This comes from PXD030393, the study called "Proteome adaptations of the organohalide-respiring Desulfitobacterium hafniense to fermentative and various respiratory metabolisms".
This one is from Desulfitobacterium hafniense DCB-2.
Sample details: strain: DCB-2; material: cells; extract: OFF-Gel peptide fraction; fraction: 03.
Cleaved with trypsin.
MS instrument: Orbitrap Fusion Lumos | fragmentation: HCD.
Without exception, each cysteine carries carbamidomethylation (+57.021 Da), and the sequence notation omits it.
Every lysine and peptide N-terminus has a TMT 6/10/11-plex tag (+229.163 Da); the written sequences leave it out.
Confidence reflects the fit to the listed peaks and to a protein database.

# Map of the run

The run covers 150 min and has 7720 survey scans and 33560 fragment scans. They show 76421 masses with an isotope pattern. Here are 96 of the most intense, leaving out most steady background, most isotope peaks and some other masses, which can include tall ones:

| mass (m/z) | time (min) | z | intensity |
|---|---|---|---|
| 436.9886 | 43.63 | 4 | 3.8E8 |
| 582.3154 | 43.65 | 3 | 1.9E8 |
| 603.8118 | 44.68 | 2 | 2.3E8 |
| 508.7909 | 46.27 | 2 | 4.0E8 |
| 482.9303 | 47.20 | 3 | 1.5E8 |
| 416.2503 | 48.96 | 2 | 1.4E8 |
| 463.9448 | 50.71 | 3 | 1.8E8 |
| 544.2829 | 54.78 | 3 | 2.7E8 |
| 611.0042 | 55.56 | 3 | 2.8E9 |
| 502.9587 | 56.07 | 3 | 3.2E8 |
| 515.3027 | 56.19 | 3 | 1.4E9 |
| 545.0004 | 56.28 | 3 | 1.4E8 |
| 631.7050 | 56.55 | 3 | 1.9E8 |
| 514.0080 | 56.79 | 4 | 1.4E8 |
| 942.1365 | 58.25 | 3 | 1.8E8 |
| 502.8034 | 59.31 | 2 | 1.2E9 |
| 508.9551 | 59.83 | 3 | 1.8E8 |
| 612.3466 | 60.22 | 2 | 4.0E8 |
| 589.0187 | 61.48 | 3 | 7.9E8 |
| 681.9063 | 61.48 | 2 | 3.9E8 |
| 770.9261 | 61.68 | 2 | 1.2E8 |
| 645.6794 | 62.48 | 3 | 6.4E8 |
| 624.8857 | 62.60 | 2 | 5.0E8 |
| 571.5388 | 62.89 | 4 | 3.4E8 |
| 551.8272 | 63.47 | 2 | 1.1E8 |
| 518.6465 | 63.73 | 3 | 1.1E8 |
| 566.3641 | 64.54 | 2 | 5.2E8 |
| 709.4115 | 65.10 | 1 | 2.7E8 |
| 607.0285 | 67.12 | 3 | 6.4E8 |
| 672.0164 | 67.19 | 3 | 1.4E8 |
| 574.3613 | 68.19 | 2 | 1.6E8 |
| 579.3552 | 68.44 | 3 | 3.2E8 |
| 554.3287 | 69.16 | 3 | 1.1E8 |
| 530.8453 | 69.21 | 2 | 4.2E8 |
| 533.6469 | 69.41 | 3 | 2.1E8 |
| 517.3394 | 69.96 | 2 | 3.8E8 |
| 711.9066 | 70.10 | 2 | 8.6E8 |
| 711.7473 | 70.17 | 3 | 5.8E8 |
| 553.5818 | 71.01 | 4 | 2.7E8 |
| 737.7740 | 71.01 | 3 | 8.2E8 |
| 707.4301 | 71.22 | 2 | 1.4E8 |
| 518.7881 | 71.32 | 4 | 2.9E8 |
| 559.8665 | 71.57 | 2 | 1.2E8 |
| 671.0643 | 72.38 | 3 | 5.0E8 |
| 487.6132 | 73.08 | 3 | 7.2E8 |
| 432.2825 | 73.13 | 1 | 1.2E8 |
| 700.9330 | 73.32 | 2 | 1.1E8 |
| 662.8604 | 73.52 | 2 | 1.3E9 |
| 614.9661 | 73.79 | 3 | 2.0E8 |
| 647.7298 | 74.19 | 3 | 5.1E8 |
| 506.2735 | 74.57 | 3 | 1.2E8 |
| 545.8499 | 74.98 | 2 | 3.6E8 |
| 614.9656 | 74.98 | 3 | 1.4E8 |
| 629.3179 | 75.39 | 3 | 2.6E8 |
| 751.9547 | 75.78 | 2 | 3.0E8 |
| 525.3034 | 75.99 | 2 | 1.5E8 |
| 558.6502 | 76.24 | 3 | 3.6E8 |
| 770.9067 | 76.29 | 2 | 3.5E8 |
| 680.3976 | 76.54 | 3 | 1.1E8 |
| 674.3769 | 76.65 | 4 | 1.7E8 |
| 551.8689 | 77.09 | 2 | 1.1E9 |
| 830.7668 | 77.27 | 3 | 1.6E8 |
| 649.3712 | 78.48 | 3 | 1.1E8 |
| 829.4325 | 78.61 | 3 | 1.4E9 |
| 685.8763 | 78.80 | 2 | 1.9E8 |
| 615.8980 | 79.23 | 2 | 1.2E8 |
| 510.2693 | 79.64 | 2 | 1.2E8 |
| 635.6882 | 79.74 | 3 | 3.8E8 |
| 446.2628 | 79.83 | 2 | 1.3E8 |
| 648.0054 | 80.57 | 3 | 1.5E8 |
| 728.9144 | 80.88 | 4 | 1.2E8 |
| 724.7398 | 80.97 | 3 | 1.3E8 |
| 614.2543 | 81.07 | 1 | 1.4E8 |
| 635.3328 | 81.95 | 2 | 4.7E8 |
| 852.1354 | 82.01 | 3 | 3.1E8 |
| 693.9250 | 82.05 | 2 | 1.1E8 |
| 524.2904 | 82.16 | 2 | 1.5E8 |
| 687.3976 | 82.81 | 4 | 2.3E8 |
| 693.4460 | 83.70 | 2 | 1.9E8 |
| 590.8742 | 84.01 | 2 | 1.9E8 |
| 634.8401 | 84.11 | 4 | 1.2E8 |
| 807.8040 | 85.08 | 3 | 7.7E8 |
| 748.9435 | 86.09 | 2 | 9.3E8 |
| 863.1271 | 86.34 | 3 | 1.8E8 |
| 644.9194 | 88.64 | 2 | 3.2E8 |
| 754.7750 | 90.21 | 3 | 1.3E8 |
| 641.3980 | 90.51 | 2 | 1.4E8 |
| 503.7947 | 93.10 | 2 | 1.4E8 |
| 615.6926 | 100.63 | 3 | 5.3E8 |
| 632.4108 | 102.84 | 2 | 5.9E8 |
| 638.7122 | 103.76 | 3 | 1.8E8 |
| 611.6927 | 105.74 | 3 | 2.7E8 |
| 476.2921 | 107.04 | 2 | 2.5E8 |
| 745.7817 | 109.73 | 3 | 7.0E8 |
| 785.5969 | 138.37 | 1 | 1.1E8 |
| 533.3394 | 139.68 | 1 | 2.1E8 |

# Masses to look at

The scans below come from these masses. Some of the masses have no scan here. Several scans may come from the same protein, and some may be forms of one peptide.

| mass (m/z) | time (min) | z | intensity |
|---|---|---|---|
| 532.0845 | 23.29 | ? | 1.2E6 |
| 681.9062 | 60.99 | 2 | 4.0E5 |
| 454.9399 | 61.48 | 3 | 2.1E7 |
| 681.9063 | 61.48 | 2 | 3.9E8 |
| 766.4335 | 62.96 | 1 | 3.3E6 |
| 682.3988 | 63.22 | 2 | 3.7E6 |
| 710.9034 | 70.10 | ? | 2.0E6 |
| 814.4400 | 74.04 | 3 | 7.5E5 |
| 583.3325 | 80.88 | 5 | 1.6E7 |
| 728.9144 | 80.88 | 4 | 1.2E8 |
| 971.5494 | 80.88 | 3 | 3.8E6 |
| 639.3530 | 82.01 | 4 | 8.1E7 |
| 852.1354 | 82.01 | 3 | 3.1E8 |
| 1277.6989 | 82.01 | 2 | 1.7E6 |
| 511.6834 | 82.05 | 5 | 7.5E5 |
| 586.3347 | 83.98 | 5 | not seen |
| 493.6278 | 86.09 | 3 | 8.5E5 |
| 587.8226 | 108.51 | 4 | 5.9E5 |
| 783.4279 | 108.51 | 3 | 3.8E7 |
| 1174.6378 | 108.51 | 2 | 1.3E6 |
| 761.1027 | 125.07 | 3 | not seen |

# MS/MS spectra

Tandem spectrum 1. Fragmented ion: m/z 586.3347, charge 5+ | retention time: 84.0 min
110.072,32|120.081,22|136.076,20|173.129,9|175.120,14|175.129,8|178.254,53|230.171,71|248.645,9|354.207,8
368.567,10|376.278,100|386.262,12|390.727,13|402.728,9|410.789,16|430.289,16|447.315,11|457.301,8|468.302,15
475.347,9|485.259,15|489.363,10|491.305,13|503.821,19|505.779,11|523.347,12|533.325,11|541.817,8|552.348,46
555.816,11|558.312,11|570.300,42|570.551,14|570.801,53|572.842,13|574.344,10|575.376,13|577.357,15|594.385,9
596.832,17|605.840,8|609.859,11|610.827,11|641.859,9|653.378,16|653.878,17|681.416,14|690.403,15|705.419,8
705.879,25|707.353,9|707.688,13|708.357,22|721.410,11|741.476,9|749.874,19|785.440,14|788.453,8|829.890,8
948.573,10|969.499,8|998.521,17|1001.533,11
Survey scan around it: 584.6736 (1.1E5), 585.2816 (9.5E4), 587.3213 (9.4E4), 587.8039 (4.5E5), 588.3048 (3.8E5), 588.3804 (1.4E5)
Peak annotations:
- 376.278: y1 +K
- 410.789: y3²⁺ +SK
- 468.302: y4²⁺ +D
- 503.821: y5²⁺ +A
- 552.348: y6²⁺ +P
- 368.567: y6³⁺
- 609.859: y7²⁺ +D
- 653.378: y8²⁺ +S
- 785.440: b5
- 505.779: b7²⁺ +PQ
- 605.840: b9²⁺ +VT
- 705.879: b11²⁺ +AE
- 596.832: b9-H2O²⁺
- 110.072: immonium H
- 230.171: intact tag
- 653.878: y8²⁺ isotope
Top hit: LTTSH[+15.9949]PQVTAELVSDPADSKK, fair, 70%

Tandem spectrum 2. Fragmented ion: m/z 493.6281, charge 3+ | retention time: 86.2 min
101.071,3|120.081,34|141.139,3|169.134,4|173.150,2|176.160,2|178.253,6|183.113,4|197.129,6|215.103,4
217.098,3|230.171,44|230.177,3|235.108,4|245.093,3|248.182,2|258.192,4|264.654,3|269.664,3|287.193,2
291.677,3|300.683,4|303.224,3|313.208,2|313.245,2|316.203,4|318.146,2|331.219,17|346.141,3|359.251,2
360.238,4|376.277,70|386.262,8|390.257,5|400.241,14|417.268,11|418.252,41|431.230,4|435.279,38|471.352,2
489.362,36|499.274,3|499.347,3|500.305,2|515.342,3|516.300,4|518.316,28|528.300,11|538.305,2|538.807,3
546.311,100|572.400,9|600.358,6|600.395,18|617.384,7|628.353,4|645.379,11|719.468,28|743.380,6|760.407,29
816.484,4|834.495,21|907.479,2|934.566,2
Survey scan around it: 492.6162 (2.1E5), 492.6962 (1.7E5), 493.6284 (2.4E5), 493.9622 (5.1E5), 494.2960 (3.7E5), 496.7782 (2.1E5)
Peak annotations:
- 376.277: y1 +K
- 489.362: y2 +L
- 572.400: y3 +T[-18.0106]
- 719.468: y4 +F
- 360.238: y4²⁺
- 834.495: y5 +D
- 331.219: b1 +T
- 418.252: b2 +S
- 546.311: b3 +Q
- 645.379: b4 +V
- 760.407: b5 +D
- 907.479: b6 +F
- 359.251: y1-NH3
- 471.352: y2-H2O
- 816.484: y5-H2O
- 400.241: b2-H2O
- 528.300: b3-H2O
- 628.353: b4-NH3
- 743.380: b5-NH3
- 303.224: a1
- 390.257: a2
- 518.316: a3
- 617.384: a4
- 169.134: int T[-18.0106]L-CO
- 197.129: int T[-18.0106]L
- 215.103: int VD
- 346.141: int DFT[-18.0106]
- 101.071: immonium Q
- 120.081: immonium F
- 230.171: intact tag
Top hit: TSQVDFT[-18.0106]LK, good, 90%

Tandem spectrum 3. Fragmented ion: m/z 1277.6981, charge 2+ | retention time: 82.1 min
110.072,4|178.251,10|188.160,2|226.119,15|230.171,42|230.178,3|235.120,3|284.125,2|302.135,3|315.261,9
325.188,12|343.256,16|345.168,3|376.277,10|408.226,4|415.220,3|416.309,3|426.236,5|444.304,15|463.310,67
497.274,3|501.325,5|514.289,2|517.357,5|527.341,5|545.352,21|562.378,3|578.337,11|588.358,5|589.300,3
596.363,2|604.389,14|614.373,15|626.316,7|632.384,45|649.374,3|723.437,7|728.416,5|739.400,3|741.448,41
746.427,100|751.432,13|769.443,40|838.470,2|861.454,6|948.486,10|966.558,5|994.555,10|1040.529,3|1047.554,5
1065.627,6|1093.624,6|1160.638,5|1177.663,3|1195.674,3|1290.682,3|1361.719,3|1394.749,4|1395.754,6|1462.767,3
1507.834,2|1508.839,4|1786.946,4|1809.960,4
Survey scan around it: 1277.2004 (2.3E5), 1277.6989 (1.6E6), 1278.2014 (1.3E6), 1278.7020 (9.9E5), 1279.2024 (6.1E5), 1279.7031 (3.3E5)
Peak annotations:
- 376.277: y1 +K
- 463.310: y2 +S
- 578.337: y3 +D
- 649.374: y4 +A
- 746.427: y5 +P
- 861.454: y6 +D
- 948.486: y7 +S
- 1047.554: y8 +V
- 1160.638: y9 +L
- 343.256: b1 +L
- 444.304: b2 +T
- 545.352: b3 +T
- 632.384: b4 +S
- 769.443: b5 +H
- 994.555: b7 +PQ
- 1093.624: b8 +V
- 1394.749: b11 +TAE
- 1507.834: b12 +L
- 728.416: y5-H2O
- 527.341: b3-H2O
- 614.373: b4-H2O
- 751.432: b5-H2O
- 838.470: b14-H2O²⁺
- 315.261: a1
- 416.309: a2
- 517.357: a3
- 604.389: a4
- 741.448: a5
- 966.558: a7
- 1065.627: a8
- 226.119: int PQ
- 235.120: int HP
- 284.125: int DPA
- 302.135: int TAE
- 325.188: int PQV
- 415.220: int TAEL
- 426.236: int PQVT
- 497.274: int PQVTA
- 626.316: int PQVTAE
- 110.072: immonium H
- 230.171: intact tag
- 1395.754: b11 isotope
- 1508.839: b12 isotope
Top hit: LTTSHPQVTAELVSDPADSK, firm, 99%

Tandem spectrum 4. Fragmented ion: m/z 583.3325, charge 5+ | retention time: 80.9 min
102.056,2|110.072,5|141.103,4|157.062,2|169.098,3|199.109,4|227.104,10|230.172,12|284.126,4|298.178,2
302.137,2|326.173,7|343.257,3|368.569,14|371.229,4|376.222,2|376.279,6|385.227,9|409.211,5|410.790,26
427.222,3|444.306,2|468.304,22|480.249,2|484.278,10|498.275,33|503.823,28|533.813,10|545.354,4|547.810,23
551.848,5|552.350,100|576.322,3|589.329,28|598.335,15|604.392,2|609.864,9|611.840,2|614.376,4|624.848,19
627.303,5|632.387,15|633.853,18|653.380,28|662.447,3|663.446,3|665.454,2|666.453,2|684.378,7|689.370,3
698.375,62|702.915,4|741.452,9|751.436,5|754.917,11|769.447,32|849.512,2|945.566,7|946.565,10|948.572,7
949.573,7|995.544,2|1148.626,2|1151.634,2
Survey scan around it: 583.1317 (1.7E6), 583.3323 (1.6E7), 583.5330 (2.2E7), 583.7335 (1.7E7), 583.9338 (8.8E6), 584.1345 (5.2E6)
Relative to scan 3, the neutral mass is about 358.24 Da heavier. Shared peaks include scan 3's b1, b2, b3, b4, b5 and y1.
Peak annotations:
- 376.279: y1 +K
- 410.790: y3²⁺ +SK
- 468.304: y4²⁺ +D
- 503.823: y5²⁺ +A
- 552.350: y6²⁺ +P
- 368.569: y6³⁺
- 609.864: y7²⁺ +D
- 653.380: y8²⁺ +S
- 702.915: y9²⁺ +V
- 343.257: b1 +L
- 444.306: b2 +T
- 545.354: b3 +T
- 632.387: b4 +S
- 769.447: b5 +H
- 385.227: b5²⁺
- 995.544: b7 +PQ[+0.9840]
- 498.275: b7²⁺
- 547.810: b8²⁺ +V
- 598.335: b9²⁺ +T
- 633.853: b10²⁺ +A
- 698.375: b11²⁺ +E
- 754.917: b12²⁺ +L
- 614.376: b4-H2O
- 751.436: b5-H2O
- 376.222: b5-H2O²⁺
- 589.329: b9-H2O²⁺
- 624.848: b10-H2O²⁺
- 689.370: b11-H2O²⁺
- 604.392: a4
- 741.452: a5
- 141.103: int PA-CO
- 169.098: int PA
- 199.109: int PQ[+0.9840]-CO
- 227.104: int PQ[+0.9840]
- 284.126: int DPA
- 302.137: int TAE
- 326.173: int PQ[+0.9840]V
- 427.222: int PQ[+0.9840]VT
- 627.303: int PQ[+0.9840]VTAE
- 102.056: immonium E
- 110.072: immonium H
- 230.172: intact tag
Top hit: LTTSHPQ[+0.9840]VTAELVSDPADSKK, good, 95%

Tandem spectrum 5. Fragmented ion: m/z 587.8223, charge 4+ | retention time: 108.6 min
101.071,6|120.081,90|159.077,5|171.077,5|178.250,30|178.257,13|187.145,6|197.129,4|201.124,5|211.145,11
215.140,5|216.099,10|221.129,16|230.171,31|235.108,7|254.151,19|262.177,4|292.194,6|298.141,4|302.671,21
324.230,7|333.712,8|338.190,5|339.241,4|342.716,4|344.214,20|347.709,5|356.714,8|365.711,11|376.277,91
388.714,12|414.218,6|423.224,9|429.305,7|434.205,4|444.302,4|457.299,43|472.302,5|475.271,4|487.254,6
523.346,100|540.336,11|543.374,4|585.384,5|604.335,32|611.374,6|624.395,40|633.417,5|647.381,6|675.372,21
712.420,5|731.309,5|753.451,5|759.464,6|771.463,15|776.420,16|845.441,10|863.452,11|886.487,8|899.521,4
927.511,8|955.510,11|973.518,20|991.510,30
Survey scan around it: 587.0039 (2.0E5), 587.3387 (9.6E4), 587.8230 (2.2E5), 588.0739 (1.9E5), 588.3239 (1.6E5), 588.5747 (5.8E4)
Peak annotations:
- 376.277: y1 +K
- 523.346: y2 +F
- 262.177: y2²⁺
- 624.395: y3 +T
- 771.463: y4 +F
- 886.487: y5 +D
- 973.518: y6 +S
- 344.214: b1 +N
- 457.299: b2 +L
- 604.335: b3 +M[+15.9949]
- 675.372: b4 +A
- 776.420: b5 +T
- 863.452: b6 +S
- 991.510: b7 +Q
- 753.451: y4-H2O
- 955.510: y6-H2O
- 540.336: b3-CH4SO
- 611.374: b4-CH4SO
- 712.420: b5-CH4SO
- 845.441: b6-H2O
- 927.511: b7-CH4SO
- 429.305: a2
- 647.381: a4
- 159.077: int GT
- 187.145: int TL-CO
- 197.129: int TL-H2O
- 201.124: int LS
- 215.140: int TL
- 216.099: int SQ
- 101.071: immonium Q
- 120.081: immonium F
- 230.171: intact tag
Top hit: NLM[+15.9949]ATSQIGTLSDFTFK, firm, 99%

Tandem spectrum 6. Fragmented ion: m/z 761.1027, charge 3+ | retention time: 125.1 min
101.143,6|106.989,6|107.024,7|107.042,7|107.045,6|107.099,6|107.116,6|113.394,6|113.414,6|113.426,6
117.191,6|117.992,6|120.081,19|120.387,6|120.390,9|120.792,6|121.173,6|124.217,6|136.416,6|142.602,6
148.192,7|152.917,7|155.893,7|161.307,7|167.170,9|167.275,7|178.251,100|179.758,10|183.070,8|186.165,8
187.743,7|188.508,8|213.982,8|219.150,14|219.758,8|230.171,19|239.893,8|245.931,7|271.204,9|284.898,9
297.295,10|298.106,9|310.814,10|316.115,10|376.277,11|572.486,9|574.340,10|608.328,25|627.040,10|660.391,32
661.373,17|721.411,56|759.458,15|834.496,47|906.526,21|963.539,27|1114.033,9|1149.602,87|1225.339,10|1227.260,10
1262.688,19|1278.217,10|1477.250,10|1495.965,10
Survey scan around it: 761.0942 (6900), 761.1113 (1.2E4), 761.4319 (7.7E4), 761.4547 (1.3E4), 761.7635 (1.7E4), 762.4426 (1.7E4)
Peak annotations:
- 376.277: y1 +K
- 660.391: y4 +S[-18.0106]NT
- 759.458: y5 +V
- 906.526: y6 +F
- 608.328: b3 +NYT
- 721.411: b4 +L
- 834.496: b5 +L
- 963.539: b6 +E
- 1149.602: b8 +EG
- 1262.688: b9 +L
- 574.340: y3-NH3
- 298.106: int EEG-H2O
- 316.115: int EEG
- 120.081: immonium F
- 230.171: intact tag
Top hit: NYTLLEEGLIFVS[-18.0106]NTK, fair, 75%; NYTLLEEGLIFVSNT[-18.0106]K, speculative, 15%

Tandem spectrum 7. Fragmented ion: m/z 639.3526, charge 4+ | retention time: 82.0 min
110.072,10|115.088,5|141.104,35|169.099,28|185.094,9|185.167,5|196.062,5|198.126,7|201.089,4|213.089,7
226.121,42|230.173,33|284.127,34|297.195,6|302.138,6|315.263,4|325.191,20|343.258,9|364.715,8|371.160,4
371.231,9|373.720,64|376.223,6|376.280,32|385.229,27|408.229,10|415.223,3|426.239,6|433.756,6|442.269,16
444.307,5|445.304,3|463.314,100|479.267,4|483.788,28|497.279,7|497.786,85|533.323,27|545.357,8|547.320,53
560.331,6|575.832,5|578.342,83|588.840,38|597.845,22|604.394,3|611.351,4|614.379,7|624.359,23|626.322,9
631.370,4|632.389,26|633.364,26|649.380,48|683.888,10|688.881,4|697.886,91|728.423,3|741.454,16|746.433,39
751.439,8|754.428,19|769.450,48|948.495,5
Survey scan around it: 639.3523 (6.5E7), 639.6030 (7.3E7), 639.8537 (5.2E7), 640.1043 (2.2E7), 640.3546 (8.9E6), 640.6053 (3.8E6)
Same neutral mass as scan 3, at another charge and at about the same time. Recurring here: scan 3's b4, b5, y1, y2, y3, y4, y5 and y7.
Peak annotations:
- 376.280: y1 +K
- 463.314: y2 +S
- 578.342: y3 +D
- 649.380: y4 +A
- 325.191: y4²⁺
- 746.433: y5 +P
- 373.720: y5²⁺
- 948.495: y7 +SD
- 343.258: b1 +L
- 444.307: b2 +T
- 545.357: b3 +T
- 632.389: b4 +S
- 769.450: b5 +H
- 385.229: b5²⁺
- 433.756: b6²⁺ +P
- 497.786: b7²⁺ +Q
- 547.320: b8²⁺ +V
- 597.845: b9²⁺ +T
- 633.364: b10²⁺ +A
- 697.886: b11²⁺ +E
- 754.428: b12²⁺ +L
- 445.304: y2-H2O
- 560.331: y3-H2O
- 631.370: y4-H2O
- 728.423: y5-H2O
- 364.715: y5-H2O²⁺
- 614.379: b4-H2O
- 751.439: b5-H2O
- 376.223: b5-H2O²⁺
- 588.840: b9-H2O²⁺
- 624.359: b10-H2O²⁺
- 688.881: b11-H2O²⁺
- 315.263: a1
- 604.394: a4
- 741.454: a5
- 141.104: int PA-CO
- 169.099: int PA
- 185.094: int DP-CO
- 198.126: int PQ-CO
- 201.089: int AE
- 213.089: int DP
- 226.121: int PQ
- 284.127: int DPA
- 302.138: int TAE
- 371.160: int SDPA
- 415.223: int TAEL
- 426.239: int PQVT
- 497.279: int PQVTA
- 626.322: int PQVTAE
- 110.072: immonium H
- 230.173: intact tag
Top hit: LTTSHPQVTAELVSDPADSK, firm, 99%

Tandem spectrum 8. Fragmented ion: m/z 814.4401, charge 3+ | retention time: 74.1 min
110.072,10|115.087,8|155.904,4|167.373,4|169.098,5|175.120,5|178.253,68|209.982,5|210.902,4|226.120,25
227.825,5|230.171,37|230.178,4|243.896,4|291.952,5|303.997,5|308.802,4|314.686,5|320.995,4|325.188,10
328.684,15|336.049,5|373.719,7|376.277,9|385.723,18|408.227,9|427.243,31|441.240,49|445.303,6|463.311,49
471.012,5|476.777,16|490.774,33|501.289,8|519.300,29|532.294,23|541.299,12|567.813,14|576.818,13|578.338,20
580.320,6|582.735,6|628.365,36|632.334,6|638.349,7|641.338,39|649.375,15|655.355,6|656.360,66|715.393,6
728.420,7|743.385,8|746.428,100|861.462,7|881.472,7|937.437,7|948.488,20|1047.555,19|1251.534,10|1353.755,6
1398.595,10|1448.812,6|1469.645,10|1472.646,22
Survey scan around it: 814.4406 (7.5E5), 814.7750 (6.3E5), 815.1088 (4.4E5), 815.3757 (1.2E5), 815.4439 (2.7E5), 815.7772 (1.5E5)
Compared with scan 7, this peptide measures about 113.08 Da lighter. Recurring here: that scan's y1, y2, y3, y4, y4²⁺, y5, y5²⁺ and y7. Moved by the same mass, divided by the ion's charge: that scan's b4 to 519.300 (b3 here), b5 to 656.360 (b4 here), b5²⁺ to 328.684 (b4²⁺ here), b7²⁺ to 441.240 (b6²⁺ here), b8²⁺ to 490.774 (b7²⁺ here).
Peak annotations:
- 376.277: y1 +K
- 463.311: y2 +S
- 578.338: y3 +D
- 649.375: y4 +A
- 325.188: y4²⁺
- 746.428: y5 +P
- 373.719: y5²⁺
- 861.462: y6 +D
- 948.488: y7 +S
- 1047.555: y8 +V
- 519.300: b3 +TTS
- 656.360: b4 +H
- 328.684: b4²⁺
- 881.472: b6 +PQ
- 441.240: b6²⁺
- 490.774: b7²⁺ +V
- 541.299: b8²⁺ +T
- 576.818: b9²⁺ +A
- 641.338: b10²⁺ +E
- 445.303: y2-H2O
- 728.420: y5-H2O
- 501.289: b3-H2O
- 638.349: b4-H2O
- 532.294: b8-H2O²⁺
- 567.813: b9-H2O²⁺
- 632.334: b10-H2O²⁺
- 628.365: a4
- 169.098: int PA
- 226.120: int PQ
- 110.072: immonium H
- 230.171: intact tag
Top hit: TTSHPQVTAELVSDPADSK, firm, 99%

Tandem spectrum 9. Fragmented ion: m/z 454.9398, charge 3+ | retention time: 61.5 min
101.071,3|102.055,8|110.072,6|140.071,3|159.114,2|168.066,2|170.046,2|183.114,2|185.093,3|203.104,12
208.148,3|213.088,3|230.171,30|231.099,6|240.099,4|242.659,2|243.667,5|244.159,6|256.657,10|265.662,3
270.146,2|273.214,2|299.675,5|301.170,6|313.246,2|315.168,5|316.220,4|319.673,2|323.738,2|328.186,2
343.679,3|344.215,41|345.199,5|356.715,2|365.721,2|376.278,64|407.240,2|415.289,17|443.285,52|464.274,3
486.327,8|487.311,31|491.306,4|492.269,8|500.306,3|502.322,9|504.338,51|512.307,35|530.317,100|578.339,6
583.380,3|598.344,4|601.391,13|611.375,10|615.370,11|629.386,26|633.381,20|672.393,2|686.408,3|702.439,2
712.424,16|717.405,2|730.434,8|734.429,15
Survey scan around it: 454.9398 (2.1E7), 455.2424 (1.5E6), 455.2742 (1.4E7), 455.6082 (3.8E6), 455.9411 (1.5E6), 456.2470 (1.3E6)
Peak annotations:
- 376.278: y1 +K
- 504.338: y2 +Q
- 633.381: y3 +E
- 734.429: y4 +T
- 344.215: b1 +N
- 443.285: b2 +V
- 530.317: b3 +S
- 629.386: b4 +V
- 730.434: b5 +T
- 486.327: y2-H2O
- 487.311: y2-NH3
- 244.159: y2-NH3²⁺
- 615.370: y3-H2O
- 717.405: y4-NH3
- 512.307: b3-H2O
- 611.375: b4-H2O
- 712.424: b5-H2O
- 316.220: a1
- 415.289: a2
- 502.322: a3
- 601.391: a4
- 702.439: a5
- 203.104: int TE-CO
- 213.088: int TE-H2O
- 231.099: int TE
- 101.071: immonium Q
- 102.055: immonium E
- 230.171: intact tag
Top hit: NVSVTEQK, firm, 99%

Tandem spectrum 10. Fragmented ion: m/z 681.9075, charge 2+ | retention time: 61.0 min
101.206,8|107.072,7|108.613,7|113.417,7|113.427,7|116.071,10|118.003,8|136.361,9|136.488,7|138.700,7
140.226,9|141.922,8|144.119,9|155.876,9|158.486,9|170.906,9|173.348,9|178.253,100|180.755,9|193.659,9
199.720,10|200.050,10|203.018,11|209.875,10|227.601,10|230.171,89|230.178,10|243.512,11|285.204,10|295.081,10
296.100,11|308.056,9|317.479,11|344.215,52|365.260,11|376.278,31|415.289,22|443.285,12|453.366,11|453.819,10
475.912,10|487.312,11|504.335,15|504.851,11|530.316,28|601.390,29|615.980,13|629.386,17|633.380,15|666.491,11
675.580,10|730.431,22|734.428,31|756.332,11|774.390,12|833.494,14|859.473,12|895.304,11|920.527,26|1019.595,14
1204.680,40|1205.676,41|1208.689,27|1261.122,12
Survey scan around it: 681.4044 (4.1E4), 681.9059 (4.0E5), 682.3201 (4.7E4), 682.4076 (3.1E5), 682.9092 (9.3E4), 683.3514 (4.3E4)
The same neutral mass as scan 9, at another charge and at about the same time. Recurring here: scan 9's b2, b3, b4, b5, y1, y2, y3 and y4.
Peak annotations:
- 376.278: y1 +K
- 504.335: y2 +Q
- 633.380: y3 +E
- 734.428: y4 +T
- 833.494: y5 +V
- 920.527: y6 +S
- 1019.595: y7 +V
- 344.215: b1 +N
- 443.285: b2 +V
- 530.316: b3 +S
- 629.386: b4 +V
- 730.431: b5 +T
- 859.473: b6 +E
- 487.312: y2-NH3
- 415.289: a2
- 601.390: a4
- 230.171: intact tag
Top hit: NVSVTEQK, firm, 99%

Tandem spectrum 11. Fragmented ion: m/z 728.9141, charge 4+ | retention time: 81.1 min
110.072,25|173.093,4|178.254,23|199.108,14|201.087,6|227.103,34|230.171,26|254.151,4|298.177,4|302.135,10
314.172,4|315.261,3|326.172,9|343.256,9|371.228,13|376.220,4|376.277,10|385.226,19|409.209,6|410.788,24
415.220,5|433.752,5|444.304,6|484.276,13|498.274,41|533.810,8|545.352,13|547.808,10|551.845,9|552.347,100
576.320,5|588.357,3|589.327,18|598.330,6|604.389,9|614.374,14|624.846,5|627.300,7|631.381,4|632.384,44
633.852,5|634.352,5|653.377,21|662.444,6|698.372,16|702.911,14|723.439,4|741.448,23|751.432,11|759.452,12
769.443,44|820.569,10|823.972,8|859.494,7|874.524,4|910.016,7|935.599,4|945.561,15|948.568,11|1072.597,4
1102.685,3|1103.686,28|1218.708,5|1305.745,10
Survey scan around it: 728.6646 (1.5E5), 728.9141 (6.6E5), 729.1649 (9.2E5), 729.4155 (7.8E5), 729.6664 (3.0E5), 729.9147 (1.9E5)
Same neutral mass as scan 4, at another charge and at about the same time. The peaks in common include scan 4's b9²⁺, b10²⁺, b11²⁺, y1, y3²⁺, y6²⁺, y8²⁺ and y9²⁺.
Peak annotations:
- 376.277: y1 +K
- 820.569: y3 +SK
- 410.788: y3²⁺
- 935.599: y4 +D
- 1103.686: y6 +PA
- 552.347: y6²⁺
- 1218.708: y7 +D
- 1305.745: y8 +S
- 653.377: y8²⁺
- 702.911: y9²⁺ +V
- 759.452: y10²⁺ +L
- 823.972: y11²⁺ +E
- 859.494: y12²⁺ +A
- 910.016: y13²⁺ +T
- 1072.597: y16²⁺ +PQ[+0.9840]V
- 343.256: b1 +L
- 444.304: b2 +T
- 545.352: b3 +T
- 632.384: b4 +S
- 769.443: b5 +H
- 385.226: b5²⁺
- 433.752: b6²⁺ +P
- 498.274: b7²⁺ +Q[+0.9840]
- 547.808: b8²⁺ +V
- 598.330: b9²⁺ +T
- 633.852: b10²⁺ +A
- 698.372: b11²⁺ +E
- 614.374: b4-H2O
- 751.432: b5-H2O
- 376.220: b5-H2O²⁺
- 589.327: b9-H2O²⁺
- 624.846: b10-H2O²⁺
- 315.261: a1
- 604.389: a4
- 741.448: a5
- 173.093: int TA
- 199.108: int PQ[+0.9840]-CO
- 201.087: int AE
- 227.103: int PQ[+0.9840]
- 302.135: int TAE
- 314.172: int AEL
- 326.172: int PQ[+0.9840]V
- 415.220: int TAEL
- 627.300: int PQ[+0.9840]VTAE
- 110.072: immonium H
- 230.171: intact tag
- 634.352: b10²⁺ isotope
Top hit: LTTSHPQ[+0.9840]VTAELVSDPADSKK, firm, 99%

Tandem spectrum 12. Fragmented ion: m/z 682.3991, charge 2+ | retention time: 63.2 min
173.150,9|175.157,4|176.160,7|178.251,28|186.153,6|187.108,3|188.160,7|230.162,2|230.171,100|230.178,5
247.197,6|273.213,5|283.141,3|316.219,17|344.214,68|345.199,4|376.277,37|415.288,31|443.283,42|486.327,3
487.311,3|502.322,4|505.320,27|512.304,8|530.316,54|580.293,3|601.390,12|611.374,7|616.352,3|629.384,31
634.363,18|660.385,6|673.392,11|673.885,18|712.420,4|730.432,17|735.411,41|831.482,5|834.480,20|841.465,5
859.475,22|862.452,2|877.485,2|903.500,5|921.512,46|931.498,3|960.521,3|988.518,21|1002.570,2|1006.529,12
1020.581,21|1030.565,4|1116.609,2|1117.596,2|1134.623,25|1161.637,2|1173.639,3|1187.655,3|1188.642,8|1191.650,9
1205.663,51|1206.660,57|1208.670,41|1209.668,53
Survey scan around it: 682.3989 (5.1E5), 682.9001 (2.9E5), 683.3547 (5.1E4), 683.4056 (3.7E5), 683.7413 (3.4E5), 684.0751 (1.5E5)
Compared with scan 10, the neutral mass is about 0.98 Da heavier. The peaks in common include that scan's b1, b2, b3, b4, b5, b6 and y1. Shifted by that mass: scan 10's y2 to 505.320, y3 to 634.363, y4 to 735.411, y5 to 834.480, y6 to 921.512.
Peak annotations:
- 376.277: y1 +K
- 505.320: y2 +Q[+0.9840]
- 634.363: y3 +E
- 735.411: y4 +T
- 834.480: y5 +V
- 921.512: y6 +S
- 1020.581: y7 +V
- 344.214: b1 +N
- 443.283: b2 +V
- 530.316: b3 +S
- 629.384: b4 +V
- 730.432: b5 +T
- 859.475: b6 +E
- 988.518: b7 +Q[+0.9840]
- 487.311: y2-H2O
- 616.352: y3-H2O
- 903.500: y6-H2O
- 1002.570: y7-H2O
- 512.304: b3-H2O
- 611.374: b4-H2O
- 712.420: b5-H2O
- 841.465: b6-H2O
- 316.219: a1
- 415.288: a2
- 502.322: a3
- 601.390: a4
- 831.482: a6
- 960.521: a7
- 673.392: precursor-H2O²⁺
- 673.885: precursor-NH3²⁺
- 187.108: int VS
- 230.171: intact tag
Top hit: NVSVTEQ[+0.9840]K, firm, 99%

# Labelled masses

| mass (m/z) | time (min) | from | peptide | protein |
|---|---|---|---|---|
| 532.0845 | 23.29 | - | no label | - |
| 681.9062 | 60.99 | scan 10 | NVSVTEQK | Putative cell wall binding repeat 2-containing protein (B8FWI6) |
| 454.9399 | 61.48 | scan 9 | NVSVTEQK | Putative cell wall binding repeat 2-containing protein (B8FWI6) |
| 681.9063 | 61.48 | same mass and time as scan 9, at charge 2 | NVSVTEQK | Putative cell wall binding repeat 2-containing protein (B8FWI6) |
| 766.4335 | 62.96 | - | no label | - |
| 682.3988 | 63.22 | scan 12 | NVSVTEQ[+0.9840]K | Putative cell wall binding repeat 2-containing protein (B8FWI6) |
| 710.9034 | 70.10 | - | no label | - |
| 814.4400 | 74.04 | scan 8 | TTSHPQVTAELVSDPADSK | Putative cell wall binding repeat 2-containing protein (B8FWI6) |
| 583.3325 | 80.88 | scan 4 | LTTSHPQ[+0.9840]VTAELVSDPADSKK | Putative cell wall binding repeat 2-containing protein (B8FWI6) |
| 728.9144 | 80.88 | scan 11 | LTTSHPQ[+0.9840]VTAELVSDPADSKK | Putative cell wall binding repeat 2-containing protein (B8FWI6) |
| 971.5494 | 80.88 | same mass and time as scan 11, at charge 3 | LTTSHPQ[+0.9840]VTAELVSDPADSKK | Putative cell wall binding repeat 2-containing protein (B8FWI6) |
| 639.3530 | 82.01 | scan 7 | LTTSHPQVTAELVSDPADSK | Putative cell wall binding repeat 2-containing protein (B8FWI6) |
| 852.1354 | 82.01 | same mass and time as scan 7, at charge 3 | LTTSHPQVTAELVSDPADSK | Putative cell wall binding repeat 2-containing protein (B8FWI6) |
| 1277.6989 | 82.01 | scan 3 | LTTSHPQVTAELVSDPADSK | Putative cell wall binding repeat 2-containing protein (B8FWI6) |
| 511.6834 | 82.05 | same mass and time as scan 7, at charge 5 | LTTSHPQVTAELVSDPADSK | Putative cell wall binding repeat 2-containing protein (B8FWI6) |
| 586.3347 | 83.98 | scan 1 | LTTSH[+15.9949]PQVTAELVSDPADSKK (uncertain) | Putative cell wall binding repeat 2-containing protein (B8FWI6), if the peptide is right |
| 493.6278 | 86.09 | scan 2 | TSQVDFT[-18.0106]LK | Putative cell wall binding repeat 2-containing protein (B8FWI6) |
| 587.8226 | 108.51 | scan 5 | NLM[+15.9949]ATSQIGTLSDFTFK | Putative cell wall binding repeat 2-containing protein (B8FWI6) |
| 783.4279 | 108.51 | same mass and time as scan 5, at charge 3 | NLM[+15.9949]ATSQIGTLSDFTFK | Putative cell wall binding repeat 2-containing protein (B8FWI6) |
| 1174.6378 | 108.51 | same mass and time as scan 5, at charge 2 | NLM[+15.9949]ATSQIGTLSDFTFK | Putative cell wall binding repeat 2-containing protein (B8FWI6) |
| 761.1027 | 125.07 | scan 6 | NYTLLEEGLIFVS[-18.0106]NTK (site uncertain) | Putative cell wall binding repeat 2-containing protein (B8FWI6) |

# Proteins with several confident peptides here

- Scans 2, 3, 4, 5, 6, 7, 8, 9, 10, 11 and 12: 7 peptides of Putative cell wall binding repeat 2-containing protein (Dhaf_4483, B8FWI6). These scans cover residues 389-396, 494-510, 541-556, 564-584 and 613-621 of its 1135 residues. Scan 1 may belong here too.